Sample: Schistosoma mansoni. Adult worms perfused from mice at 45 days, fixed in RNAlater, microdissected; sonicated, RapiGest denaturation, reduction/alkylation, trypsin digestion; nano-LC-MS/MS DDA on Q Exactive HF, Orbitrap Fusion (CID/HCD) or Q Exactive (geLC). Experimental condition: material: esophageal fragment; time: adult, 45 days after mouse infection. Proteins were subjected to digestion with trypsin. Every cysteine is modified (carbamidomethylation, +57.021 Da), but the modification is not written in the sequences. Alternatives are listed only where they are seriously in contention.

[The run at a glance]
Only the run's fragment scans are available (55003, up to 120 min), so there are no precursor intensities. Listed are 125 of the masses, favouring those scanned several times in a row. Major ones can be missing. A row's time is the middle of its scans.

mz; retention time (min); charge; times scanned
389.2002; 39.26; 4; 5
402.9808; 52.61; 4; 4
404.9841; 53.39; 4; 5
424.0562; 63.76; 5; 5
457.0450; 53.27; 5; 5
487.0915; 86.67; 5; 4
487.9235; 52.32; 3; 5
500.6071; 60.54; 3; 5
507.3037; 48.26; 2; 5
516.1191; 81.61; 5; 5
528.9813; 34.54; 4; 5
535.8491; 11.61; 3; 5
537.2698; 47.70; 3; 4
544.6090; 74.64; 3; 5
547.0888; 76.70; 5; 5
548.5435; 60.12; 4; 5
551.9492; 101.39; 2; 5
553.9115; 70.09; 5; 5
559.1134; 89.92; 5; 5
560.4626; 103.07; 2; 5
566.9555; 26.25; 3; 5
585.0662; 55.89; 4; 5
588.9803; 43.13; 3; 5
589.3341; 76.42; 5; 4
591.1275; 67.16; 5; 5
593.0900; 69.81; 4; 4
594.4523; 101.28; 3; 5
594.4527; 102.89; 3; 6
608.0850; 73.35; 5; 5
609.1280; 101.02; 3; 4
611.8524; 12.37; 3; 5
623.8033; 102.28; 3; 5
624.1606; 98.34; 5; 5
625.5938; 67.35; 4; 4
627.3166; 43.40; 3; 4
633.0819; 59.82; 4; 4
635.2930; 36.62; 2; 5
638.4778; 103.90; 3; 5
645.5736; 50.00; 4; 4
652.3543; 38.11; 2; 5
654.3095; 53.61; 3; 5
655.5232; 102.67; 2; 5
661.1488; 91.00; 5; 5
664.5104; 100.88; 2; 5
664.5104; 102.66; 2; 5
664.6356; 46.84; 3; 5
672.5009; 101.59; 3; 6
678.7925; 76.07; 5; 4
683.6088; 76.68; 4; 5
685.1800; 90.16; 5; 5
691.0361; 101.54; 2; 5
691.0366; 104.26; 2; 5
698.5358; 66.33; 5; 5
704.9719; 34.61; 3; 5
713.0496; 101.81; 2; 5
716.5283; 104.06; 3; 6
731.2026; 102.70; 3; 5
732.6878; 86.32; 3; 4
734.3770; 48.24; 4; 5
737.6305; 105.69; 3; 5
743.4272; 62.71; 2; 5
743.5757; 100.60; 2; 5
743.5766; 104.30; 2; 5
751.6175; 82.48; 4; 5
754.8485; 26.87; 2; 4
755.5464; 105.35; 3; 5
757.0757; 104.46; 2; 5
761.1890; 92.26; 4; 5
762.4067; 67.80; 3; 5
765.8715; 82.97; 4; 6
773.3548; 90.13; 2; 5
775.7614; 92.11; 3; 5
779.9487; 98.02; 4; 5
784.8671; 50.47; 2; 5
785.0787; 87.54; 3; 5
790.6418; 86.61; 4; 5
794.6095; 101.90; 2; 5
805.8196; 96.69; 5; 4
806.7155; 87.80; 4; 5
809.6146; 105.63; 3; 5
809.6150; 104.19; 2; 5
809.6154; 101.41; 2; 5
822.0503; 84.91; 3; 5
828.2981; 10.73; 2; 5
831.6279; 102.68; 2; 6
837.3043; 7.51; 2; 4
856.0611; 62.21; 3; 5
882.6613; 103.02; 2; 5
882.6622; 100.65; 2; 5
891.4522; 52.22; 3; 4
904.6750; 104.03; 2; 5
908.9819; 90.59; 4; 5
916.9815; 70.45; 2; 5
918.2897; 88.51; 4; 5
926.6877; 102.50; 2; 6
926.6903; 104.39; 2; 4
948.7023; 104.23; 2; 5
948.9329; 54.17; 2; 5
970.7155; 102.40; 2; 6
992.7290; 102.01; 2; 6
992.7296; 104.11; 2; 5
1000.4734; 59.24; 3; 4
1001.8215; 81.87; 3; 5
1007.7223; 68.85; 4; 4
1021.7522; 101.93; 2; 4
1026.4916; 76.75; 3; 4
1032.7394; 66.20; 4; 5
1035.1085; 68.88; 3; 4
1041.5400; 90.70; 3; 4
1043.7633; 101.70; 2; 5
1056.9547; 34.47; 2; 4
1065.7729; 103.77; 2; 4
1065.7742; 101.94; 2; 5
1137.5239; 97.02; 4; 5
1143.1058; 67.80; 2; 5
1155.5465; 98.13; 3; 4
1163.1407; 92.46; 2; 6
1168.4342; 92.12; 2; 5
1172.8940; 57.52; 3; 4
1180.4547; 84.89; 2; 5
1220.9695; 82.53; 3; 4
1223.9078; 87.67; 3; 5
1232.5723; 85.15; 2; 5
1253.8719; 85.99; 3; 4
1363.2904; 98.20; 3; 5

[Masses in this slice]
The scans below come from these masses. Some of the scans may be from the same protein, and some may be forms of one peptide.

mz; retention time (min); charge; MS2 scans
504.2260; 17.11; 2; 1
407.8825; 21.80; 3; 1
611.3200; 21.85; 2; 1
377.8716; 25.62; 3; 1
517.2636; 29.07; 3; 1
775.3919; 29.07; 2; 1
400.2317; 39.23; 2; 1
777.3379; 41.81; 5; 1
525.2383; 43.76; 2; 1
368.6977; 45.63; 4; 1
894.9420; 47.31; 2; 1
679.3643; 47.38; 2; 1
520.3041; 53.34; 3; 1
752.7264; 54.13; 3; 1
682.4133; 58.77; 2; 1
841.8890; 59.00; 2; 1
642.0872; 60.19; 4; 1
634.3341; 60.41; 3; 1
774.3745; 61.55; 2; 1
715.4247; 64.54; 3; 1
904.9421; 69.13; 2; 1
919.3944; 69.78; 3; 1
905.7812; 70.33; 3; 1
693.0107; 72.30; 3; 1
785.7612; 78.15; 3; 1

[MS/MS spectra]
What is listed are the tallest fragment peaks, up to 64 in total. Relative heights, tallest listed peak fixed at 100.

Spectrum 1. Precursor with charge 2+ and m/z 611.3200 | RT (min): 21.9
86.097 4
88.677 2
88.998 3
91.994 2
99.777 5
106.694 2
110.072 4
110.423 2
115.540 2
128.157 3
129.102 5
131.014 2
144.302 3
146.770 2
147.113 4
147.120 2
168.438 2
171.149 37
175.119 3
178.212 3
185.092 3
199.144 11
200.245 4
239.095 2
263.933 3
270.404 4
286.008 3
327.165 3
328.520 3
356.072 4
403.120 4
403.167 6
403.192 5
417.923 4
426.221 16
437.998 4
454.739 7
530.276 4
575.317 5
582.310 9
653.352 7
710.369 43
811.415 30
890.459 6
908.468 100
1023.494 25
Ranked matches:
* VVDPTGAGVHGGR | very strong, 99%
From: Glucosidase II subunit alpha (G4M039)
Fragment ions:
imm H: 110.072
a2: 171.149
y1: 175.119
b2: 199.144
int(PTGA): 327.165
y4: 426.221
y10^2: 454.739
y6: 582.310
y7: 653.352
y8: 710.369
y9: 811.415
y10-H2O: 890.459
y10: 908.468
y11: 1023.494

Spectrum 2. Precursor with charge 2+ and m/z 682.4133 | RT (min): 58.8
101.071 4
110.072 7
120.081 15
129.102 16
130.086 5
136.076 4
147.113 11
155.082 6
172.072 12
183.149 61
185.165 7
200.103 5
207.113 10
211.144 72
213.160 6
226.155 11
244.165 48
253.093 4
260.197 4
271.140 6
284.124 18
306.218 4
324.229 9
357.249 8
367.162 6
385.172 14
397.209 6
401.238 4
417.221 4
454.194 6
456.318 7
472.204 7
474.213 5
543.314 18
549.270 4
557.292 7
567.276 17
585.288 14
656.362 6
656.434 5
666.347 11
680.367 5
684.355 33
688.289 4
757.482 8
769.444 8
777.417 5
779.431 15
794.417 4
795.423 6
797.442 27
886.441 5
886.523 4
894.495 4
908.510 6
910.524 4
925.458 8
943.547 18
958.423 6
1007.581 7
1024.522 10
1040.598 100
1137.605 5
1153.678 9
Ranked matches:
* LPLPGETSIVLPK | very strong, 99%
From: Glucosidase II subunit alpha (G4M039)
Fragment ions:
y1-H2O: 129.102
y1-NH3: 130.086
y1: 147.113
int(PG): 155.082
a2: 183.149
int(IV-CO): 185.165
b2: 211.144
int(IV): 213.160
y2-H2O: 226.155
y2: 244.165
int(PGE): 284.124
b3-H2O: 306.218
b3: 324.229
y3: 357.249
int(PGET): 385.172
int(LPGE): 397.209
int(TSIV): 401.238
y4: 456.318
int(PGETS): 472.204
int(PGETSI): 585.288
y6: 656.434
y7: 757.482
b8-H2O: 777.417
b8: 795.423
y8: 886.523
b9: 908.510
y9: 943.547
b10: 1007.581
y10: 1040.598
y11: 1153.678
Probably mixed in: GNVAGDSKNDPPKEAESFMAQVIVMNHPGEIK/5 at m/z 682.74, with b2 172.072, y2 260.197, b3 271.140, y5 543.314, y7 794.417, y8 925.458, b10 958.423, y9 1024.522, y10 1137.605

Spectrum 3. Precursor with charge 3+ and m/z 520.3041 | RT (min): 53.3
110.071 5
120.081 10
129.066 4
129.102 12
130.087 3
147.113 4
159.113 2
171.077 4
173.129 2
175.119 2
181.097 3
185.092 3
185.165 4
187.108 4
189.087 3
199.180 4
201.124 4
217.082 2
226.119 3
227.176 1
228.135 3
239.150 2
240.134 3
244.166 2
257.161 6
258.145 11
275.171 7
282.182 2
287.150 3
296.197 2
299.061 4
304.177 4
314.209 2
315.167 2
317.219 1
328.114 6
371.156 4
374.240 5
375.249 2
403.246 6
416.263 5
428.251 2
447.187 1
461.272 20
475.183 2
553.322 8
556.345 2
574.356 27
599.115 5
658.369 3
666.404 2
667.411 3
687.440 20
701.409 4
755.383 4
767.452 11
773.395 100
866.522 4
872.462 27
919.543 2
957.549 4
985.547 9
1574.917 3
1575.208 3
Ranked matches:
* FRVPTGDVLLSVQK | very strong, 99%
From: Glucosidase II subunit alpha (G4M039)
Fragment ions:
imm F: 120.081
y1-H2O: 129.102
y1-NH3: 130.087
y1: 147.113
int(SV-CO): 159.113
int(LS-CO): 173.129
int(SV): 187.108
int(LL-CO): 199.180
int(LS): 201.124
int(LL): 227.176
int(VQ): 228.135
y2-H2O: 257.161
y2-NH3: 258.145
y2: 275.171
b2-NH3: 287.150
int(LLS-H2O): 296.197
b2: 304.177
int(LLS): 314.209
int(SVQ): 315.167
int(PTGD): 371.156
y3: 374.240
a3: 375.249
b3: 403.246
int(LSVQ): 428.251
y4: 461.272
y5-H2O: 556.345
y5: 574.356
b6: 658.369
y6: 687.440
b7-H2O: 755.383
b7: 773.395
b8: 872.462
a9: 957.549
b9: 985.547

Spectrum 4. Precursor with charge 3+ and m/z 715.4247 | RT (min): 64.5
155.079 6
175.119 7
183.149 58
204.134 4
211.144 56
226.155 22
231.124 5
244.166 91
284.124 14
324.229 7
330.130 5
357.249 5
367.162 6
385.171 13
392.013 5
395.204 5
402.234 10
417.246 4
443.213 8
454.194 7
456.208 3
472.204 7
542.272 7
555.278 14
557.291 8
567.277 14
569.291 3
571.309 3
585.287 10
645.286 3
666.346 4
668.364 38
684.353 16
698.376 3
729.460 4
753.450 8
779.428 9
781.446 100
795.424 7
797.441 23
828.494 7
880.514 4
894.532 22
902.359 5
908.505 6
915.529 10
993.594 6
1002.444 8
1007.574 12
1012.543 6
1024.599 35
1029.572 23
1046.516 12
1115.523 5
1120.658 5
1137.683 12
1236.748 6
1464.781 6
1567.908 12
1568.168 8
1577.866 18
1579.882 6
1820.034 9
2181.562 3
Relative to scan 2, this peptide measures about 780.44 Da heavier. Recurring here: that scan's b2, b3, b8, b9, b10, y2 and y3. Shifted by that mass: scan 2's y4 to 1236.748 (y11 here).
Ranked matches:
* LPLPGETSIVLPKDDVLIPK | strong, 90%
From: Glucosidase II subunit alpha (G4M039)
Fragment ions:
int(PG): 155.079
a2: 183.149
b2: 211.144
y2-H2O: 226.155
y2: 244.166
int(PGE): 284.124
b3: 324.229
int(DDV): 330.130
y3: 357.249
int(PGET): 385.171
int(DDVL): 443.213
int(PKDD): 456.208
int(PGETS): 472.204
int(PKDDV): 555.278
int(PGETSI): 585.287
int(PKDDVL): 668.364
b15-H2O^2: 779.428
y7-H2O: 781.446
b8: 795.424
a9: 880.514
b9: 908.505
b10: 1007.574
y9: 1024.599
b11: 1120.658
y10: 1137.683
y11: 1236.748

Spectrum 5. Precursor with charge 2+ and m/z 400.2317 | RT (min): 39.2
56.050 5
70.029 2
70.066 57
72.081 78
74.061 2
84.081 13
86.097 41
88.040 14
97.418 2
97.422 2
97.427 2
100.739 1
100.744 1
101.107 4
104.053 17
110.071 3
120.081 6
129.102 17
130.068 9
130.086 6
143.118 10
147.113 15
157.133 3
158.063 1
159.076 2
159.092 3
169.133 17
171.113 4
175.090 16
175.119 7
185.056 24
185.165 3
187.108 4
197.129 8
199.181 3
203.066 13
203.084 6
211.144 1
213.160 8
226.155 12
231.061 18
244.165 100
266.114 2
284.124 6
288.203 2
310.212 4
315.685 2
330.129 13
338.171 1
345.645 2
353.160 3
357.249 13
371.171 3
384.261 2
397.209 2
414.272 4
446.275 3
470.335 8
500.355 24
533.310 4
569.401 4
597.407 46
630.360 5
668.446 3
Ranked matches:
* DDVLIPK | very strong, 99%
From: Glucosidase II subunit alpha (G4M039)
Fragment ions:
imm P: 70.066
imm V: 72.081
imm K-NH3: 84.081
imm L/I: 86.097
a1: 88.040
imm K: 101.107
y1-H2O: 129.102
y1-NH3: 130.086
y1: 147.113
int(VL-CO): 185.165
a2: 203.066
int(IP): 211.144
int(VL): 213.160
y2-H2O: 226.155
b2: 231.061
y2: 244.165
b3: 330.129
y3: 357.249
y4: 470.335
y5: 569.401

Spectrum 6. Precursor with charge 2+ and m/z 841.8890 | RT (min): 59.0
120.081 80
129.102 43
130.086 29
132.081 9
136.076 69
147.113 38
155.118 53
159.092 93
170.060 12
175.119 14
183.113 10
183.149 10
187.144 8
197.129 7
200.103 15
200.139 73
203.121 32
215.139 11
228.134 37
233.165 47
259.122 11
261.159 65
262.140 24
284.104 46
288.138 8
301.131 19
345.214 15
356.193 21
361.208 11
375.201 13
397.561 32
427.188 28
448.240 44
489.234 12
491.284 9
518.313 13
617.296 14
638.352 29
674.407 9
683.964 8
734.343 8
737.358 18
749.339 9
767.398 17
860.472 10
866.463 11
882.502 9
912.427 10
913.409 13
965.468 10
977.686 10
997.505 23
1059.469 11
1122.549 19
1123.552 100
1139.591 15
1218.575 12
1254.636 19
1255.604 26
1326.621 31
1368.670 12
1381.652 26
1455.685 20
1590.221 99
Ranked matches:
* WNYNDEADLLSVDK isolated at M+1 | very strong, 99%
From: Glucosidase II subunit alpha (G4M039)
Fragment ions:
y1-H2O: 129.102
y1-NH3: 130.086
imm Y: 136.076
y1: 147.113
imm W: 159.092
y2: 262.140
b2-NH3: 284.104
b2: 301.131
y3: 361.208
y4: 448.240
y6: 674.407
y8: 860.472
y11: 1218.575
y12: 1381.652

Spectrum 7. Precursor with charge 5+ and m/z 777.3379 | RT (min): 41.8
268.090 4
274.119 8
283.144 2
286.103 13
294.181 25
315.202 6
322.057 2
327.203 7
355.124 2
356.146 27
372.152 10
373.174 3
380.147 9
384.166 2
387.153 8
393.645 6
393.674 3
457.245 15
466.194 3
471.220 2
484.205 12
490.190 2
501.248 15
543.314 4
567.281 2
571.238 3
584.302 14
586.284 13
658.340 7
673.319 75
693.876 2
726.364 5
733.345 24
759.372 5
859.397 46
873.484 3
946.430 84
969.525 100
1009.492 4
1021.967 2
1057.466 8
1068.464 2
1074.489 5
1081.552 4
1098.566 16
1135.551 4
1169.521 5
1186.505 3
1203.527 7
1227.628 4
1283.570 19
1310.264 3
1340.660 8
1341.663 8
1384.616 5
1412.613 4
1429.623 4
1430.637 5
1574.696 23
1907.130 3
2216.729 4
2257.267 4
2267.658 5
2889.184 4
Ranked matches:
* DSTTDEDKENEKQDHVGTEHSAPEEQSWSEYFK | strong, 90%
From: Glucosidase II subunit alpha (G4M039)
Fragment ions:
int(SW): 274.119
b3-H2O: 286.103
y2: 294.181
int(PEE): 356.146
int(EDK): 373.174
int(SEY): 380.147
b4-H2O: 387.153
y3: 457.245
int(PEEQ): 484.205
int(SWSE): 490.190
int(PEEQS): 571.238
y4: 586.284
y5: 673.319
y6: 859.397
y7: 946.430
y8-NH3: 1057.466
y8: 1074.489
y9-NH3: 1186.505
y9: 1203.527
y11: 1429.623
y11 iso1: 1430.637

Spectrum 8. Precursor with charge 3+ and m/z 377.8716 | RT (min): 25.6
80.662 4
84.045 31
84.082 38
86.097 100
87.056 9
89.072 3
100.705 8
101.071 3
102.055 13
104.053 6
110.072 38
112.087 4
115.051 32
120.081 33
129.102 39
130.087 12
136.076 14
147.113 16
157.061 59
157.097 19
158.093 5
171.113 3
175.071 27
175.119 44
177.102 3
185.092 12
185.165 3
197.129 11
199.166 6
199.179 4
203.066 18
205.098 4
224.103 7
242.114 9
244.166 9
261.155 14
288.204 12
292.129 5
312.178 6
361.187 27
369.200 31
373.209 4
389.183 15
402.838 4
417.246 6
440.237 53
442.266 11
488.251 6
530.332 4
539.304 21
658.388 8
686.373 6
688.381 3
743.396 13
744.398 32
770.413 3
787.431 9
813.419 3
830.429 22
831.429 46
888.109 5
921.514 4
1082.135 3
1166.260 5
Ranked matches:
* TDKEQLELR | very strong, 99%
From: non-specific serine/threonine protein kinase (A0A3Q0KN50)
Fragment ions:
imm E-H2O: 84.045
imm K-NH3: 84.082
imm L/I: 86.097
imm Q: 101.071
imm E: 102.055
imm R-NH3: 112.087
y1-NH3: 158.093
y1: 175.119
y2: 288.204
y3: 417.246
y4: 530.332
y5: 658.388
y6: 787.431
Probably mixed in: SDPSGFVAGHR/3 at m/z 377.18, with b2 203.066, y2 312.178, y3 369.200, y4 440.237, y5 539.304, y6 686.373, y7 743.396, y8 830.429

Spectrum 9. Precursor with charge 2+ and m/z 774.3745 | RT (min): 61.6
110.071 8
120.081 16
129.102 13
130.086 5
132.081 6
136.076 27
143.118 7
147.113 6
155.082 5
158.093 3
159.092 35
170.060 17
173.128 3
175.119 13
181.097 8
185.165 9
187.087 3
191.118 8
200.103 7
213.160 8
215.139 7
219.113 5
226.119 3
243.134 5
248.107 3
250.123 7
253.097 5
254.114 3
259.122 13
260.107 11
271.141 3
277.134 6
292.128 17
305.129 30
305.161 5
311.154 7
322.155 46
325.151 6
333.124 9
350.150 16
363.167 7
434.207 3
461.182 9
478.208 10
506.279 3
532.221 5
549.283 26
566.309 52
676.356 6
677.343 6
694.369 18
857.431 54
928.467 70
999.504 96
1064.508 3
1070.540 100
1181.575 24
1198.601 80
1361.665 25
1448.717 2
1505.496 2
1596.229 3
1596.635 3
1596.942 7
Ranked matches:
* WYQAAAYQPFFR | very strong, 99%
From: Glucosidase II subunit alpha (G4M039)
Fragment ions:
imm F: 120.081
imm Y: 136.076
y1-NH3: 158.093
imm W: 159.092
y1: 175.119
int(QA): 200.103
int(QP): 226.119
int(QAA): 271.141
int(YQ): 292.128
y2-NH3: 305.161
a2: 322.155
b2: 350.150
int(YQA): 363.167
int(YQAA): 434.207
b3-NH3: 461.182
b3: 478.208
b4-NH3: 532.221
y4-NH3: 549.283
y4: 566.309
y5-NH3: 677.343
y5: 694.369
y6: 857.431
y7: 928.467
y8: 999.504
y9: 1070.540
y10-NH3: 1181.575
y10: 1198.601
y11: 1361.665

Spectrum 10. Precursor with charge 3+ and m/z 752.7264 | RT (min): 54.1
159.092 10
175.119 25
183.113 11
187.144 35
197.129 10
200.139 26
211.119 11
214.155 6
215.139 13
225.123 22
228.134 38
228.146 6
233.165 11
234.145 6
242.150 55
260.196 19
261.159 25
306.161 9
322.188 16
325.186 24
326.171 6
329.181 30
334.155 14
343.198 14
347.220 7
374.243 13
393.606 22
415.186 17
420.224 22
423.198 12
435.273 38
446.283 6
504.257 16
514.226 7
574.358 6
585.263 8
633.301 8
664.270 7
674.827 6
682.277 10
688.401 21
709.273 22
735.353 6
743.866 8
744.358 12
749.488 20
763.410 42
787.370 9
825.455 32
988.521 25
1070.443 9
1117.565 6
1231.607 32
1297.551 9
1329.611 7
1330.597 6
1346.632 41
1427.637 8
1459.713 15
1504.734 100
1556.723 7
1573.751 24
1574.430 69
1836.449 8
Ranked matches:
* LQTINLNLDNEYHNNSILK | very strong, 99%
From: non-specific serine/threonine protein kinase (A0A3Q0KN50)
Fragment ions:
y3^2: 187.144
a2: 214.155
b2-NH3: 225.123
b2: 242.150
y2: 260.196
b3-H2O: 325.186
b3-NH3: 326.171
int(TIN): 329.181
b3: 343.198
y5: 574.358
y6: 688.401
y7: 825.455
y8: 988.521
y9: 1117.565
y10: 1231.607
y11-NH3: 1329.611
y11: 1346.632
y12: 1459.713
y13-NH3: 1556.723
y13: 1573.751

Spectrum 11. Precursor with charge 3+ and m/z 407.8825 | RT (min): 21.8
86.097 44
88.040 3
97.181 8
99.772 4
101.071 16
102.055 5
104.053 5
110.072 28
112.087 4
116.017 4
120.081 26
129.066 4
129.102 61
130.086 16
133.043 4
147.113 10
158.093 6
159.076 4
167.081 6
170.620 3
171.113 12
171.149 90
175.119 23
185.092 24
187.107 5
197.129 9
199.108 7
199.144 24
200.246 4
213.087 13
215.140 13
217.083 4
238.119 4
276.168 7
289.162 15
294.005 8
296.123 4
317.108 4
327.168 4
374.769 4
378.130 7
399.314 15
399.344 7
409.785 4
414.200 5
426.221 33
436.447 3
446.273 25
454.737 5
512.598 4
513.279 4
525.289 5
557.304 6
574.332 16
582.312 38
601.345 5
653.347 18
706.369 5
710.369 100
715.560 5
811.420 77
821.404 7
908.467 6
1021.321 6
The same neutral mass as scan 1, at another charge and at about the same time. The peaks in common include that scan's y1, y4, y6, y7, y8, y9, y10 and y10^2.
Ranked matches:
* VVDPTGAGVHGGR | very strong, 99%
From: Glucosidase II subunit alpha (G4M039)
Fragment ions:
imm D: 88.040
int(GA-CO): 101.071
imm H: 110.072
imm R-NH3: 112.087
int(GA): 129.066
y1-NH3: 158.093
int(TG): 159.076
int(PT-CO): 171.113
a2: 171.149
y1: 175.119
int(DP-CO): 185.092
int(PT): 199.108
b2: 199.144
int(DP): 213.087
y3: 289.162
int(PTGA): 327.168
y4: 426.221
y10^2: 454.737
y5: 525.289
y6: 582.312
y7: 653.347
y8: 710.369
y9: 811.420
y10: 908.467

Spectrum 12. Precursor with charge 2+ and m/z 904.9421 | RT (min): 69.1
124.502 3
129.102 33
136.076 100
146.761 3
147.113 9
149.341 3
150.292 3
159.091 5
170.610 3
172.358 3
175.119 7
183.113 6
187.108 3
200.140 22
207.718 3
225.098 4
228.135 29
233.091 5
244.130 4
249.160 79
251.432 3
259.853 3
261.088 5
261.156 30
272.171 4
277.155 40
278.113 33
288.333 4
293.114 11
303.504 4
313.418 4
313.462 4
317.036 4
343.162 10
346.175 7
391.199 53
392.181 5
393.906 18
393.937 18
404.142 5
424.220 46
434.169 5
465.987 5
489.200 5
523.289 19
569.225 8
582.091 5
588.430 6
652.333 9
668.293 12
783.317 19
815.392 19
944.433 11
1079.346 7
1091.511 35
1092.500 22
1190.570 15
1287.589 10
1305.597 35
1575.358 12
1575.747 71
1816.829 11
Ranked matches:
* LYNLDVFEYEVYNK | very strong, 99%
From: Glucosidase II subunit alpha (G4M039)
Fragment ions:
y1-H2O: 129.102
imm Y: 136.076
y1: 147.113
int(NL-CO): 200.140
int(NL): 228.135
y2-NH3: 244.130
a2: 249.160
y2: 261.156
b2: 277.155
int(YN): 278.113
int(EY): 293.114
int(NLD): 343.162
b3: 391.199
int(YEV): 392.181
y3: 424.220
y4: 523.289
int(FEYE): 569.225
y5: 652.333
y6: 815.392
y7: 944.433
y8: 1091.511
y9: 1190.570
y10-H2O: 1287.589
y10: 1305.597

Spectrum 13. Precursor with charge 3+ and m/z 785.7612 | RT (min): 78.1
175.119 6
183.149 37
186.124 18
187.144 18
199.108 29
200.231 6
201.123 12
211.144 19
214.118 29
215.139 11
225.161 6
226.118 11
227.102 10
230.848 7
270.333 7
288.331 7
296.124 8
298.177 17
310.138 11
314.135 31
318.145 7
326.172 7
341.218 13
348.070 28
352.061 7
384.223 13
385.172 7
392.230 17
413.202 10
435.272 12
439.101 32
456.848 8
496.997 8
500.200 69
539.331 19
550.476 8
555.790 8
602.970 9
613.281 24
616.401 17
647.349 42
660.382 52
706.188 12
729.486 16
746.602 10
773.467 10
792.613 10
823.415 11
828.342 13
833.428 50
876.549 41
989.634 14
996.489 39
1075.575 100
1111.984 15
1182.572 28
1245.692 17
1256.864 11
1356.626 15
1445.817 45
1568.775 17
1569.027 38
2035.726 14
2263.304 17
Ranked matches:
* IPTDADPISPETELFIKDLLK | strong, 90%
From: non-specific serine/threonine protein kinase (A0A3Q0KN50)
Fragment ions:
a2: 183.149
y3^2: 187.144
b2: 211.144
b6: 613.281
y5: 616.401
y6: 729.486
b8: 823.415
y7: 876.549
y8: 989.634
y12: 1445.817

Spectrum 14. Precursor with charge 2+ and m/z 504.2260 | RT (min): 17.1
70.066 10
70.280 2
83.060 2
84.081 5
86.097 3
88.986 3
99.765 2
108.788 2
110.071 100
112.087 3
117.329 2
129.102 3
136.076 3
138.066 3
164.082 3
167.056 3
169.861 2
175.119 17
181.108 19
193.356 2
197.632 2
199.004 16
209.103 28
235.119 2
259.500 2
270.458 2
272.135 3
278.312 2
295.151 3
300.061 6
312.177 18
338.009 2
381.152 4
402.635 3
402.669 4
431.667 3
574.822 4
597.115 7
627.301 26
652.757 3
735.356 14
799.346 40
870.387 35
Ranked matches:
* HAGDWEHR | very strong, 99%
From: Glucosidase II subunit alpha (G4M039)
Fragment ions:
imm H: 110.071
imm R-NH3: 112.087
y1: 175.119
a2: 181.108
b2: 209.103
y2-NH3: 295.151
y2: 312.177
b4: 381.152
y4: 627.301
y6: 799.346
y7: 870.387

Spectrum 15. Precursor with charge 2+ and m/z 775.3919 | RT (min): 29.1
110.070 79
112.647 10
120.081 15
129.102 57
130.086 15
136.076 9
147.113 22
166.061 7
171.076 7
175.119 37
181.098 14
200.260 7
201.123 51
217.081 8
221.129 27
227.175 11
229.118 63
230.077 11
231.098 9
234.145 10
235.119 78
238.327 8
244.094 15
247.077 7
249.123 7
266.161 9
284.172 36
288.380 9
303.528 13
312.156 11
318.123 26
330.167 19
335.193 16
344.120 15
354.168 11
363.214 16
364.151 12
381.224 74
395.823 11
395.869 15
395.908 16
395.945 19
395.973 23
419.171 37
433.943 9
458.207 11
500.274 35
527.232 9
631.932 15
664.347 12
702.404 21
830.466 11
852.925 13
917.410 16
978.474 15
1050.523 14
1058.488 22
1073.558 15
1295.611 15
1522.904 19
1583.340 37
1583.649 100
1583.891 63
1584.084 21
Ranked matches:
* VETFDQQALHPHK | very strong, 99%
From: Malectin domain-containing protein (A0A5K4F9E9)
Fragment ions:
imm H: 110.070
imm F: 120.081
y1-H2O: 129.102
y1-NH3: 130.086
y1: 147.113
a2: 201.123
b2: 229.118
y2-H2O: 266.161
y2: 284.172
b3-H2O: 312.156
b3: 330.167
y3-H2O: 363.214
int(TFD): 364.151
y3: 381.224
y4-H2O: 500.274
y6: 702.404
y7: 830.466
y9: 1073.558

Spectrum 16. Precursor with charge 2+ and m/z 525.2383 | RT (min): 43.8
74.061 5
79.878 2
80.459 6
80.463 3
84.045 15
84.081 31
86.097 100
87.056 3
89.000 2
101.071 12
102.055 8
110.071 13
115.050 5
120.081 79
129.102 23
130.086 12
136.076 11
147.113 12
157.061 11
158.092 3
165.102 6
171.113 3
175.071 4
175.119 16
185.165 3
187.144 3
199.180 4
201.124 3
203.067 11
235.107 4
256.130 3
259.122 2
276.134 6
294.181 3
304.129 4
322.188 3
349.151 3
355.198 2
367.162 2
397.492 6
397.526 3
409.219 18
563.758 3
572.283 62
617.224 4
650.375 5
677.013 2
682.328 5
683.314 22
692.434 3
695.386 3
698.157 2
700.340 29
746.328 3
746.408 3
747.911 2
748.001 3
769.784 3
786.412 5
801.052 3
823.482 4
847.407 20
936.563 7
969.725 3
Ranked matches:
* SDFQYSFR | very strong, 99%
From: non-specific serine/threonine protein kinase (A0A3Q0KN50)
Fragment ions:
imm Q-NH3: 84.045
imm Q: 101.071
imm F: 120.081
imm Y: 136.076
y1-NH3: 158.092
a2: 175.071
y1: 175.119
b2: 203.067
int(SF): 235.107
int(FQ): 276.134
y2: 322.188
y3: 409.219
y4: 572.283
y5-H2O: 682.328
y5-NH3: 683.314
y5: 700.340
y6: 847.407

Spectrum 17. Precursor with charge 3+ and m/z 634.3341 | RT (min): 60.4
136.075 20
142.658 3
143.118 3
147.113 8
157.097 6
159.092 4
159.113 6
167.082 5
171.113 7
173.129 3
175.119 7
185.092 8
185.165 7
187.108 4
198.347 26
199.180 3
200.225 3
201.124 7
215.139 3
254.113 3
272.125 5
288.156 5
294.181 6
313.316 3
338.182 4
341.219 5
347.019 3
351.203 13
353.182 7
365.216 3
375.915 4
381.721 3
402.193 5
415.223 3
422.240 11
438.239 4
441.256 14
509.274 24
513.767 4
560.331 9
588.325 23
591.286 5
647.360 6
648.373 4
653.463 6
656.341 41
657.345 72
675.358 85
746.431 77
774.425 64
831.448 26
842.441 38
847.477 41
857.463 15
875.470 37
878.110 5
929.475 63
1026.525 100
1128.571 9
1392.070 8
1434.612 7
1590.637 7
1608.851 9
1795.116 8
Ranked matches:
* RNLGFSVTPSSVFSAGFK | very strong, 99%
From: Glucosidase II subunit alpha (G4M039)
Fragment ions:
int(LG-CO): 143.118
y1: 147.113
int(PS-CO): 157.097
int(SV-CO): 159.113
int(PS-H2O): 167.082
int(LG): 171.113
int(VT-CO): 173.129
int(PS): 185.092
int(SV): 187.108
int(VT): 201.124
int(PSS-H2O): 254.113
int(PSS): 272.125
int(SVT): 288.156
y2: 294.181
b6^2: 338.182
y3: 351.203
y4: 422.240
b8^2: 438.239
b4: 441.256
y5: 509.274
y10^2: 513.767
a5: 560.331
b5: 588.325
a6: 647.360
y6: 656.341
y13^2: 657.345
b6: 675.358
a7: 746.431
b7: 774.425
y8: 842.441
a8: 847.477
b8-H2O: 857.463
b8: 875.470
y9: 929.475
y10: 1026.525
b11-H2O: 1128.571

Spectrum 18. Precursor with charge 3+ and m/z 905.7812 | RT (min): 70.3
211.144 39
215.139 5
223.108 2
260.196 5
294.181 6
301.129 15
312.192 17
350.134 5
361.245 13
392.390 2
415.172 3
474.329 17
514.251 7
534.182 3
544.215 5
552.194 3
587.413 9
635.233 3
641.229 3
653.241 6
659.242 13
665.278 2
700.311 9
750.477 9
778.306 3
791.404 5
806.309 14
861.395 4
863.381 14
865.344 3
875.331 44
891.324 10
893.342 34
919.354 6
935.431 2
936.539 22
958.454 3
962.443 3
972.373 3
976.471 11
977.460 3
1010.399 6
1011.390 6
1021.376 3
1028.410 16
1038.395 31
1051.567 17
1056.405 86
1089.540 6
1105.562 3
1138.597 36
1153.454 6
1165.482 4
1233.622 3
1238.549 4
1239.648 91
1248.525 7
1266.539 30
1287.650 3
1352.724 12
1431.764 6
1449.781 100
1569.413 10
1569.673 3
Ranked matches:
* YHNEDFSYPIPITSDGEYILTLK | very strong, 99%
From: Malectin domain-containing protein (A0A5K4F9E9)
Fragment ions:
int(PI): 211.144
int(IT): 215.139
y2: 260.196
int(PIT-H2O): 294.181
b2: 301.129
int(PIT): 312.192
int(DFS): 350.134
y3: 361.245
b3: 415.172
y4: 474.329
int(PITSD): 514.251
b4: 544.215
y5: 587.413
b5-H2O: 641.229
b5: 659.242
y6: 750.477
b6: 806.309
a7: 865.344
b7-H2O: 875.331
b7: 893.342
y8: 936.539
a8: 1028.410
b8-H2O: 1038.395
y9: 1051.567
b8: 1056.405
y10: 1138.597
b9: 1153.454
a10: 1238.549
y11: 1239.648
b10-H2O: 1248.525
b10: 1266.539
y12: 1352.724
y13-H2O: 1431.764
y13: 1449.781

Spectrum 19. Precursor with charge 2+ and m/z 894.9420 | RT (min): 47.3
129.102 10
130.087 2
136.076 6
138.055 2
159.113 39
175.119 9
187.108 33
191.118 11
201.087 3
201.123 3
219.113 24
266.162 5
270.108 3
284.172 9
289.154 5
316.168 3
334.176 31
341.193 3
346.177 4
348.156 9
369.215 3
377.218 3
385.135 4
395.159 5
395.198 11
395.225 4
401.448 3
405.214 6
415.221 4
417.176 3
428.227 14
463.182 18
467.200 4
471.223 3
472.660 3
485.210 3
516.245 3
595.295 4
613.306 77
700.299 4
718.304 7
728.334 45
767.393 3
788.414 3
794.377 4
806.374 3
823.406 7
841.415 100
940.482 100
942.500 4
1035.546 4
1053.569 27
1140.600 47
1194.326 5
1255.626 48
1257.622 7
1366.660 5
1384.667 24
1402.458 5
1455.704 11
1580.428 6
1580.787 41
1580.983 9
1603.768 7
Ranked matches:
* SVFAEDSLVLDGQSGHK | very strong, 99%
From: Glucosidase II subunit alpha (G4M039)
Fragment ions:
y1-H2O: 129.102
y1-NH3: 130.087
a2: 159.113
b2: 187.108
int(FA-CO): 191.118
int(AE): 201.087
int(SL): 201.123
int(FA): 219.113
y2-H2O: 266.162
y2: 284.172
b3-H2O: 316.168
b3: 334.176
y3: 341.193
int(FAE): 348.156
a4: 377.218
b4: 405.214
int(DSLV): 415.221
y4: 428.227
int(FAED): 463.182
b5-H2O: 516.245
y6-H2O: 595.295
y6: 613.306
b7-H2O: 718.304
y7: 728.334
y8-H2O: 823.406
y8: 841.415
y9: 940.482
y10-H2O: 1035.546
y10: 1053.569
y11: 1140.600
y12: 1255.626
y13-H2O: 1366.660
y13: 1384.667
y14: 1455.704

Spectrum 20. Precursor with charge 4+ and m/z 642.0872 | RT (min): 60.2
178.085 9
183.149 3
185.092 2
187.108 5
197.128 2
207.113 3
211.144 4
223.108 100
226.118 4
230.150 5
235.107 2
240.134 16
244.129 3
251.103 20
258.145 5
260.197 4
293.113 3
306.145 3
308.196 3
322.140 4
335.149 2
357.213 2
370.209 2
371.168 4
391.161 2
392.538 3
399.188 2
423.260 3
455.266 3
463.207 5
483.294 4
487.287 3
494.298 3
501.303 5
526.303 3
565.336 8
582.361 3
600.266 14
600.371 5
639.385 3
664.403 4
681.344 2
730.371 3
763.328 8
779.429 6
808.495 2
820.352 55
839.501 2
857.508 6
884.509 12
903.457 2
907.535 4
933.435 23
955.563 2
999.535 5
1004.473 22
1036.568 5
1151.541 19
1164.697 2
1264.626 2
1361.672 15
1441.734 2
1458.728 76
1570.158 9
Ranked matches:
* SYASVVGTTKLPPLFAIGYHQCR | very strong, 99%
From: Glucosidase II subunit alpha (G4M039)
Fragment ions:
int(LP-CO): 183.149
int(SV): 187.108
int(YA-CO): 207.113
int(LP): 211.144
a2: 223.108
int(TK): 230.150
int(YA): 235.107
int(ASV-H2O): 240.134
b2: 251.103
int(ASV): 258.145
int(LPP): 308.196
b3: 322.140
y2: 335.149
int(ASVV): 357.213
b4-H2O: 391.161
int(PPLF): 455.266
y3: 463.207
int(PPLFA): 526.303
y4: 600.266
int(PPLFAI): 639.385
y11^2: 681.344
y5: 763.328
y6: 820.352
y7: 933.435
y8: 1004.473
y9: 1151.541
y10: 1264.626
y11: 1361.672
y12: 1458.728

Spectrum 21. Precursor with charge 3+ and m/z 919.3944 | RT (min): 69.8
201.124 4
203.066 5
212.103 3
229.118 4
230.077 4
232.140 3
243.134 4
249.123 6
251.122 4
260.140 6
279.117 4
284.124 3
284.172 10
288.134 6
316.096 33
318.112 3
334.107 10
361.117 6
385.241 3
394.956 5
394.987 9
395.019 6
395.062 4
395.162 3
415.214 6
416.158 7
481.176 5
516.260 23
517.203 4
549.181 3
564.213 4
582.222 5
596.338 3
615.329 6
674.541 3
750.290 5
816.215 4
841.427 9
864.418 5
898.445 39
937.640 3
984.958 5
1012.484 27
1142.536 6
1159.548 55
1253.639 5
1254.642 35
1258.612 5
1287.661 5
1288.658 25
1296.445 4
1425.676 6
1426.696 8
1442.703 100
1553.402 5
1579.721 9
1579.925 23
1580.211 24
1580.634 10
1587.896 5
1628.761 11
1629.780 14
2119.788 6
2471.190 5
Ranked matches:
* DSMFTWNDMGEPSVFNGPEVTMHK | very strong, 99%
From: Glucosidase II subunit alpha (G4M039)
Fragment ions:
int(VT): 201.124
b2: 203.066
int(EV): 229.118
int(ND): 230.077
int(FT): 249.123
int(MF-CO): 251.122
int(TW-CO): 260.140
int(MF): 279.117
int(GEP): 284.124
y2: 284.172
int(TW): 288.134
b3-H2O: 316.096
int(MGE): 318.112
b3: 334.107
int(NDM): 361.117
y3: 415.214
int(WND): 416.158
b4: 481.176
y4: 516.260
int(TWND): 517.203
b5-H2O: 564.213
b5: 582.222
y5: 615.329
b6-H2O: 750.290
y7: 841.427
y8: 898.445
y9: 1012.484
y10-NH3: 1142.536
y10: 1159.548
y11: 1258.612
b11-H2O: 1296.445
y13-NH3: 1425.676
y13: 1442.703
b14-NH3: 1580.634
y15: 1628.761

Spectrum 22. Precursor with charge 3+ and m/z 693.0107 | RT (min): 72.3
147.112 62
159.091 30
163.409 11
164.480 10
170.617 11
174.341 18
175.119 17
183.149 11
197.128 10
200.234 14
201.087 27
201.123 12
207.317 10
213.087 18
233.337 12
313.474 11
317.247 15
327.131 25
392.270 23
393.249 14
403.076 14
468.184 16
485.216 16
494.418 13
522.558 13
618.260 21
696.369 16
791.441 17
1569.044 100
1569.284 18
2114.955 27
Ranked matches:
* DPNWPLFSNSQNNGIFVK | strong, 90%
From: Glucosidase II subunit alpha (G4M039)
Fragment ions:
y1: 147.112
imm W: 159.091
y3^2: 197.128
b2: 213.087
b3: 327.131
y3: 393.249
y7: 791.441

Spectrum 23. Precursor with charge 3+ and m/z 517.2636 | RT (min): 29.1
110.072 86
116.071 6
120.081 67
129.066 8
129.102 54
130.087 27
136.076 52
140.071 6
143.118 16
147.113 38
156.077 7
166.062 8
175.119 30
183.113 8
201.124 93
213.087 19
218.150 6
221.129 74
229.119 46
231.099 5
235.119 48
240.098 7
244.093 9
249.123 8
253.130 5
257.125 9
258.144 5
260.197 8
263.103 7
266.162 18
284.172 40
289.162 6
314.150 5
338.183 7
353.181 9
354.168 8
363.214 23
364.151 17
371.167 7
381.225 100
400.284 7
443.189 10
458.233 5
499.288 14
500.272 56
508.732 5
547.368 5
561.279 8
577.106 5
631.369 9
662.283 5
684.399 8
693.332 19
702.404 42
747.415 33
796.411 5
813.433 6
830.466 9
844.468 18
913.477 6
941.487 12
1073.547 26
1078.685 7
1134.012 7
The same neutral mass as scan 15, in a different charge state and at about the same time. Shared peaks include that scan's b2, y1, y2, y3, y6, y7 and y9.
Ranked matches:
* VETFDQQALHPHK | very strong, 99%
From: Malectin domain-containing protein (A0A5K4F9E9)
Fragment ions:
imm H: 110.072
imm F: 120.081
y1-H2O: 129.102
y1-NH3: 130.087
y1: 147.113
a2: 201.124
int(ET-H2O): 213.087
int(TF-CO): 221.129
b2: 229.119
int(ET): 231.099
int(HP): 235.119
int(DQ): 244.093
int(TF): 249.123
int(QQ): 257.125
int(FD): 263.103
y2-H2O: 266.162
y2: 284.172
y3-H2O: 363.214
int(TFD): 364.151
y3: 381.225
int(DQQA): 443.189
y4-H2O: 500.272
y5: 631.369
b12-H2O^2: 693.332
y6: 702.404
y7-NH3: 813.433
y7: 830.466
y8-NH3: 941.487
y9: 1073.547

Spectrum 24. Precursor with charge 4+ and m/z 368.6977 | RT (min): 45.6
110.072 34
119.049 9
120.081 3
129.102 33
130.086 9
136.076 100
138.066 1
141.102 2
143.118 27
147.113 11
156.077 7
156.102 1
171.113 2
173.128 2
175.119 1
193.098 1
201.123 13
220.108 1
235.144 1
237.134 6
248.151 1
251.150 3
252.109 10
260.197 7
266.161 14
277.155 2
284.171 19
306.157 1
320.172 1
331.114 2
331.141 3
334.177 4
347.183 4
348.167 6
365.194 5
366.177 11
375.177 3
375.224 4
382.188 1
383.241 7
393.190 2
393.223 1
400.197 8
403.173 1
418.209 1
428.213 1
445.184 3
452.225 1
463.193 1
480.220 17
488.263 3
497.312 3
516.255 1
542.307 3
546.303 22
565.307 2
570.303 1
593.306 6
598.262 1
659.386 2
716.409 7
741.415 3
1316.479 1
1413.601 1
Ranked matches:
* DIHNLYGLYVHK | very strong, 99%
From: Glucosidase II subunit alpha (G4M039)
Fragment ions:
imm H: 110.072
y1-H2O: 129.102
y1-NH3: 130.086
imm Y: 136.076
int(GL-CO): 143.118
y1: 147.113
int(GL): 171.113
a2: 201.123
int(VH): 237.134
int(IH): 251.150
int(HN): 252.109
y2-H2O: 266.161
int(LY): 277.155
y2: 284.171
int(LYG): 334.177
b3-H2O: 348.167
int(IHN): 365.194
b3: 366.177
y3: 383.241
int(YVH): 400.197
a4: 452.225
b4-NH3: 463.193
b4: 480.220
y8-NH3^2: 488.263
y4: 546.303
a5: 565.307
b5: 593.306
y5: 659.386
y6: 716.409

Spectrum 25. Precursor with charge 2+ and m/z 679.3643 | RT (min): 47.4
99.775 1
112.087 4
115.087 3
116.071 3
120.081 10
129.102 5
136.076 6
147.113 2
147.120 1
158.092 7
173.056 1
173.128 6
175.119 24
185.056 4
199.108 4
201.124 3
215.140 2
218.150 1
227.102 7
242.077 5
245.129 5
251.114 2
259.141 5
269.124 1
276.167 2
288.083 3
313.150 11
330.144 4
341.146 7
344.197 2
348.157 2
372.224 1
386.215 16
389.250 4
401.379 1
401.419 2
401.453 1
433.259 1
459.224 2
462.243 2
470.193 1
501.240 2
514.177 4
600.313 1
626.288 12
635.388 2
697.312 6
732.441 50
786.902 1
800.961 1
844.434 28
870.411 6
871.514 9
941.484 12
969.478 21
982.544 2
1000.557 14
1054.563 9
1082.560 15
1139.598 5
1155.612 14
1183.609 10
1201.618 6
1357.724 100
Ranked matches:
* SN(-17.03)GVERPFVLTR | moderate, 70%
From: Glucosidase II subunit alpha (G4M039), if the peptide is right
Fragment ions:
imm R-NH3: 112.087
imm F: 120.081
y1-NH3: 158.092
y1: 175.119
b2: 185.056
int(LT): 215.140
b3: 242.077
int(PF): 245.129
y2-NH3: 259.141
y2: 276.167
a4: 313.150
b4: 341.146
int(PFV): 344.197
y3-NH3: 372.224
y3: 389.250
b5: 470.193
b6: 626.288
y5: 635.388
y6: 732.441
b8: 870.411
y7-NH3: 871.514
a9: 941.484
b9: 969.478
y8-NH3: 1000.557
a10: 1054.563
b10: 1082.560
a11: 1155.612
b11: 1183.609
precursor: 1357.724

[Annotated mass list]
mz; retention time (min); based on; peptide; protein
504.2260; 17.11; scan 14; HAGDWEHR; Glucosidase II subunit alpha (G4M039)
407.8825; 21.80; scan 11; VVDPTGAGVHGGR; Glucosidase II subunit alpha (G4M039)
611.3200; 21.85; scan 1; VVDPTGAGVHGGR; Glucosidase II subunit alpha (G4M039)
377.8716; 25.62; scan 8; TDKEQLELR; non-specific serine/threonine protein kinase (A0A3Q0KN50)
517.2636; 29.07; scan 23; VETFDQQALHPHK; Malectin domain-containing protein (A0A5K4F9E9)
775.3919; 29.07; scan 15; VETFDQQALHPHK; Malectin domain-containing protein (A0A5K4F9E9)
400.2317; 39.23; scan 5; DDVLIPK; Glucosidase II subunit alpha (G4M039)
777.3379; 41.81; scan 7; DSTTDEDKENEKQDHVGTEHSAPEEQSWSEYFK; Glucosidase II subunit alpha (G4M039)
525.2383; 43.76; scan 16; SDFQYSFR; non-specific serine/threonine protein kinase (A0A3Q0KN50)
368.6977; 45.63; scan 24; DIHNLYGLYVHK; Glucosidase II subunit alpha (G4M039)
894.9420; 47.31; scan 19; SVFAEDSLVLDGQSGHK; Glucosidase II subunit alpha (G4M039)
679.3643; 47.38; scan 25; SN(-17.03)GVERPFVLTR (uncertain); Glucosidase II subunit alpha (G4M039), if the peptide is right
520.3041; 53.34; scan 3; FRVPTGDVLLSVQK; Glucosidase II subunit alpha (G4M039)
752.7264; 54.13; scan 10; LQTINLNLDNEYHNNSILK; non-specific serine/threonine protein kinase (A0A3Q0KN50)
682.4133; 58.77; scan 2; LPLPGETSIVLPK; Glucosidase II subunit alpha (G4M039)
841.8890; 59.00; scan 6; WNYNDEADLLSVDK isolated at M+1; Glucosidase II subunit alpha (G4M039)
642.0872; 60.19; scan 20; SYASVVGTTKLPPLFAIGYHQCR; Glucosidase II subunit alpha (G4M039)
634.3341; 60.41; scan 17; RNLGFSVTPSSVFSAGFK; Glucosidase II subunit alpha (G4M039)
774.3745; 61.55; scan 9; WYQAAAYQPFFR; Glucosidase II subunit alpha (G4M039)
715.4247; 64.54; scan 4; LPLPGETSIVLPKDDVLIPK; Glucosidase II subunit alpha (G4M039)
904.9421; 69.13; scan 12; LYNLDVFEYEVYNK; Glucosidase II subunit alpha (G4M039)
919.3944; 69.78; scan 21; DSMFTWNDMGEPSVFNGPEVTMHK; Glucosidase II subunit alpha (G4M039)
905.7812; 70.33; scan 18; YHNEDFSYPIPITSDGEYILTLK; Malectin domain-containing protein (A0A5K4F9E9)
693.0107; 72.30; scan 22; DPNWPLFSNSQNNGIFVK; Glucosidase II subunit alpha (G4M039)
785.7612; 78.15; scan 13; IPTDADPISPETELFIKDLLK; non-specific serine/threonine protein kinase (A0A3Q0KN50)

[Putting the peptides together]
- Scans 1, 2, 3, 4, 5, 6, 7, 9, 11, 12, 14, 17, 19, 20, 21, 22 and 24: 16 peptides of Glucosidase II subunit alpha (G4M039). These scans cover residues 101-114, 119-135, 214-246, 294-307, 391-427, 487-504, 547-570, 574-593, 675-686, 878-890, 896-915 and 941-958 of its 991 residues. Scan 25 may belong here too.
- Scans 8, 10, 13 and 16: 4 peptides of non-specific serine/threonine protein kinase (A0A3Q0KN50). These scans cover residues 297-317, 555-582 and 1370-1377 of its 1436 residues.
- Scans 15, 18 and 23: 2 peptides of Malectin domain-containing protein (A0A5K4F9E9). These scans cover residues 29-51 and 154-166 of its 226 residues.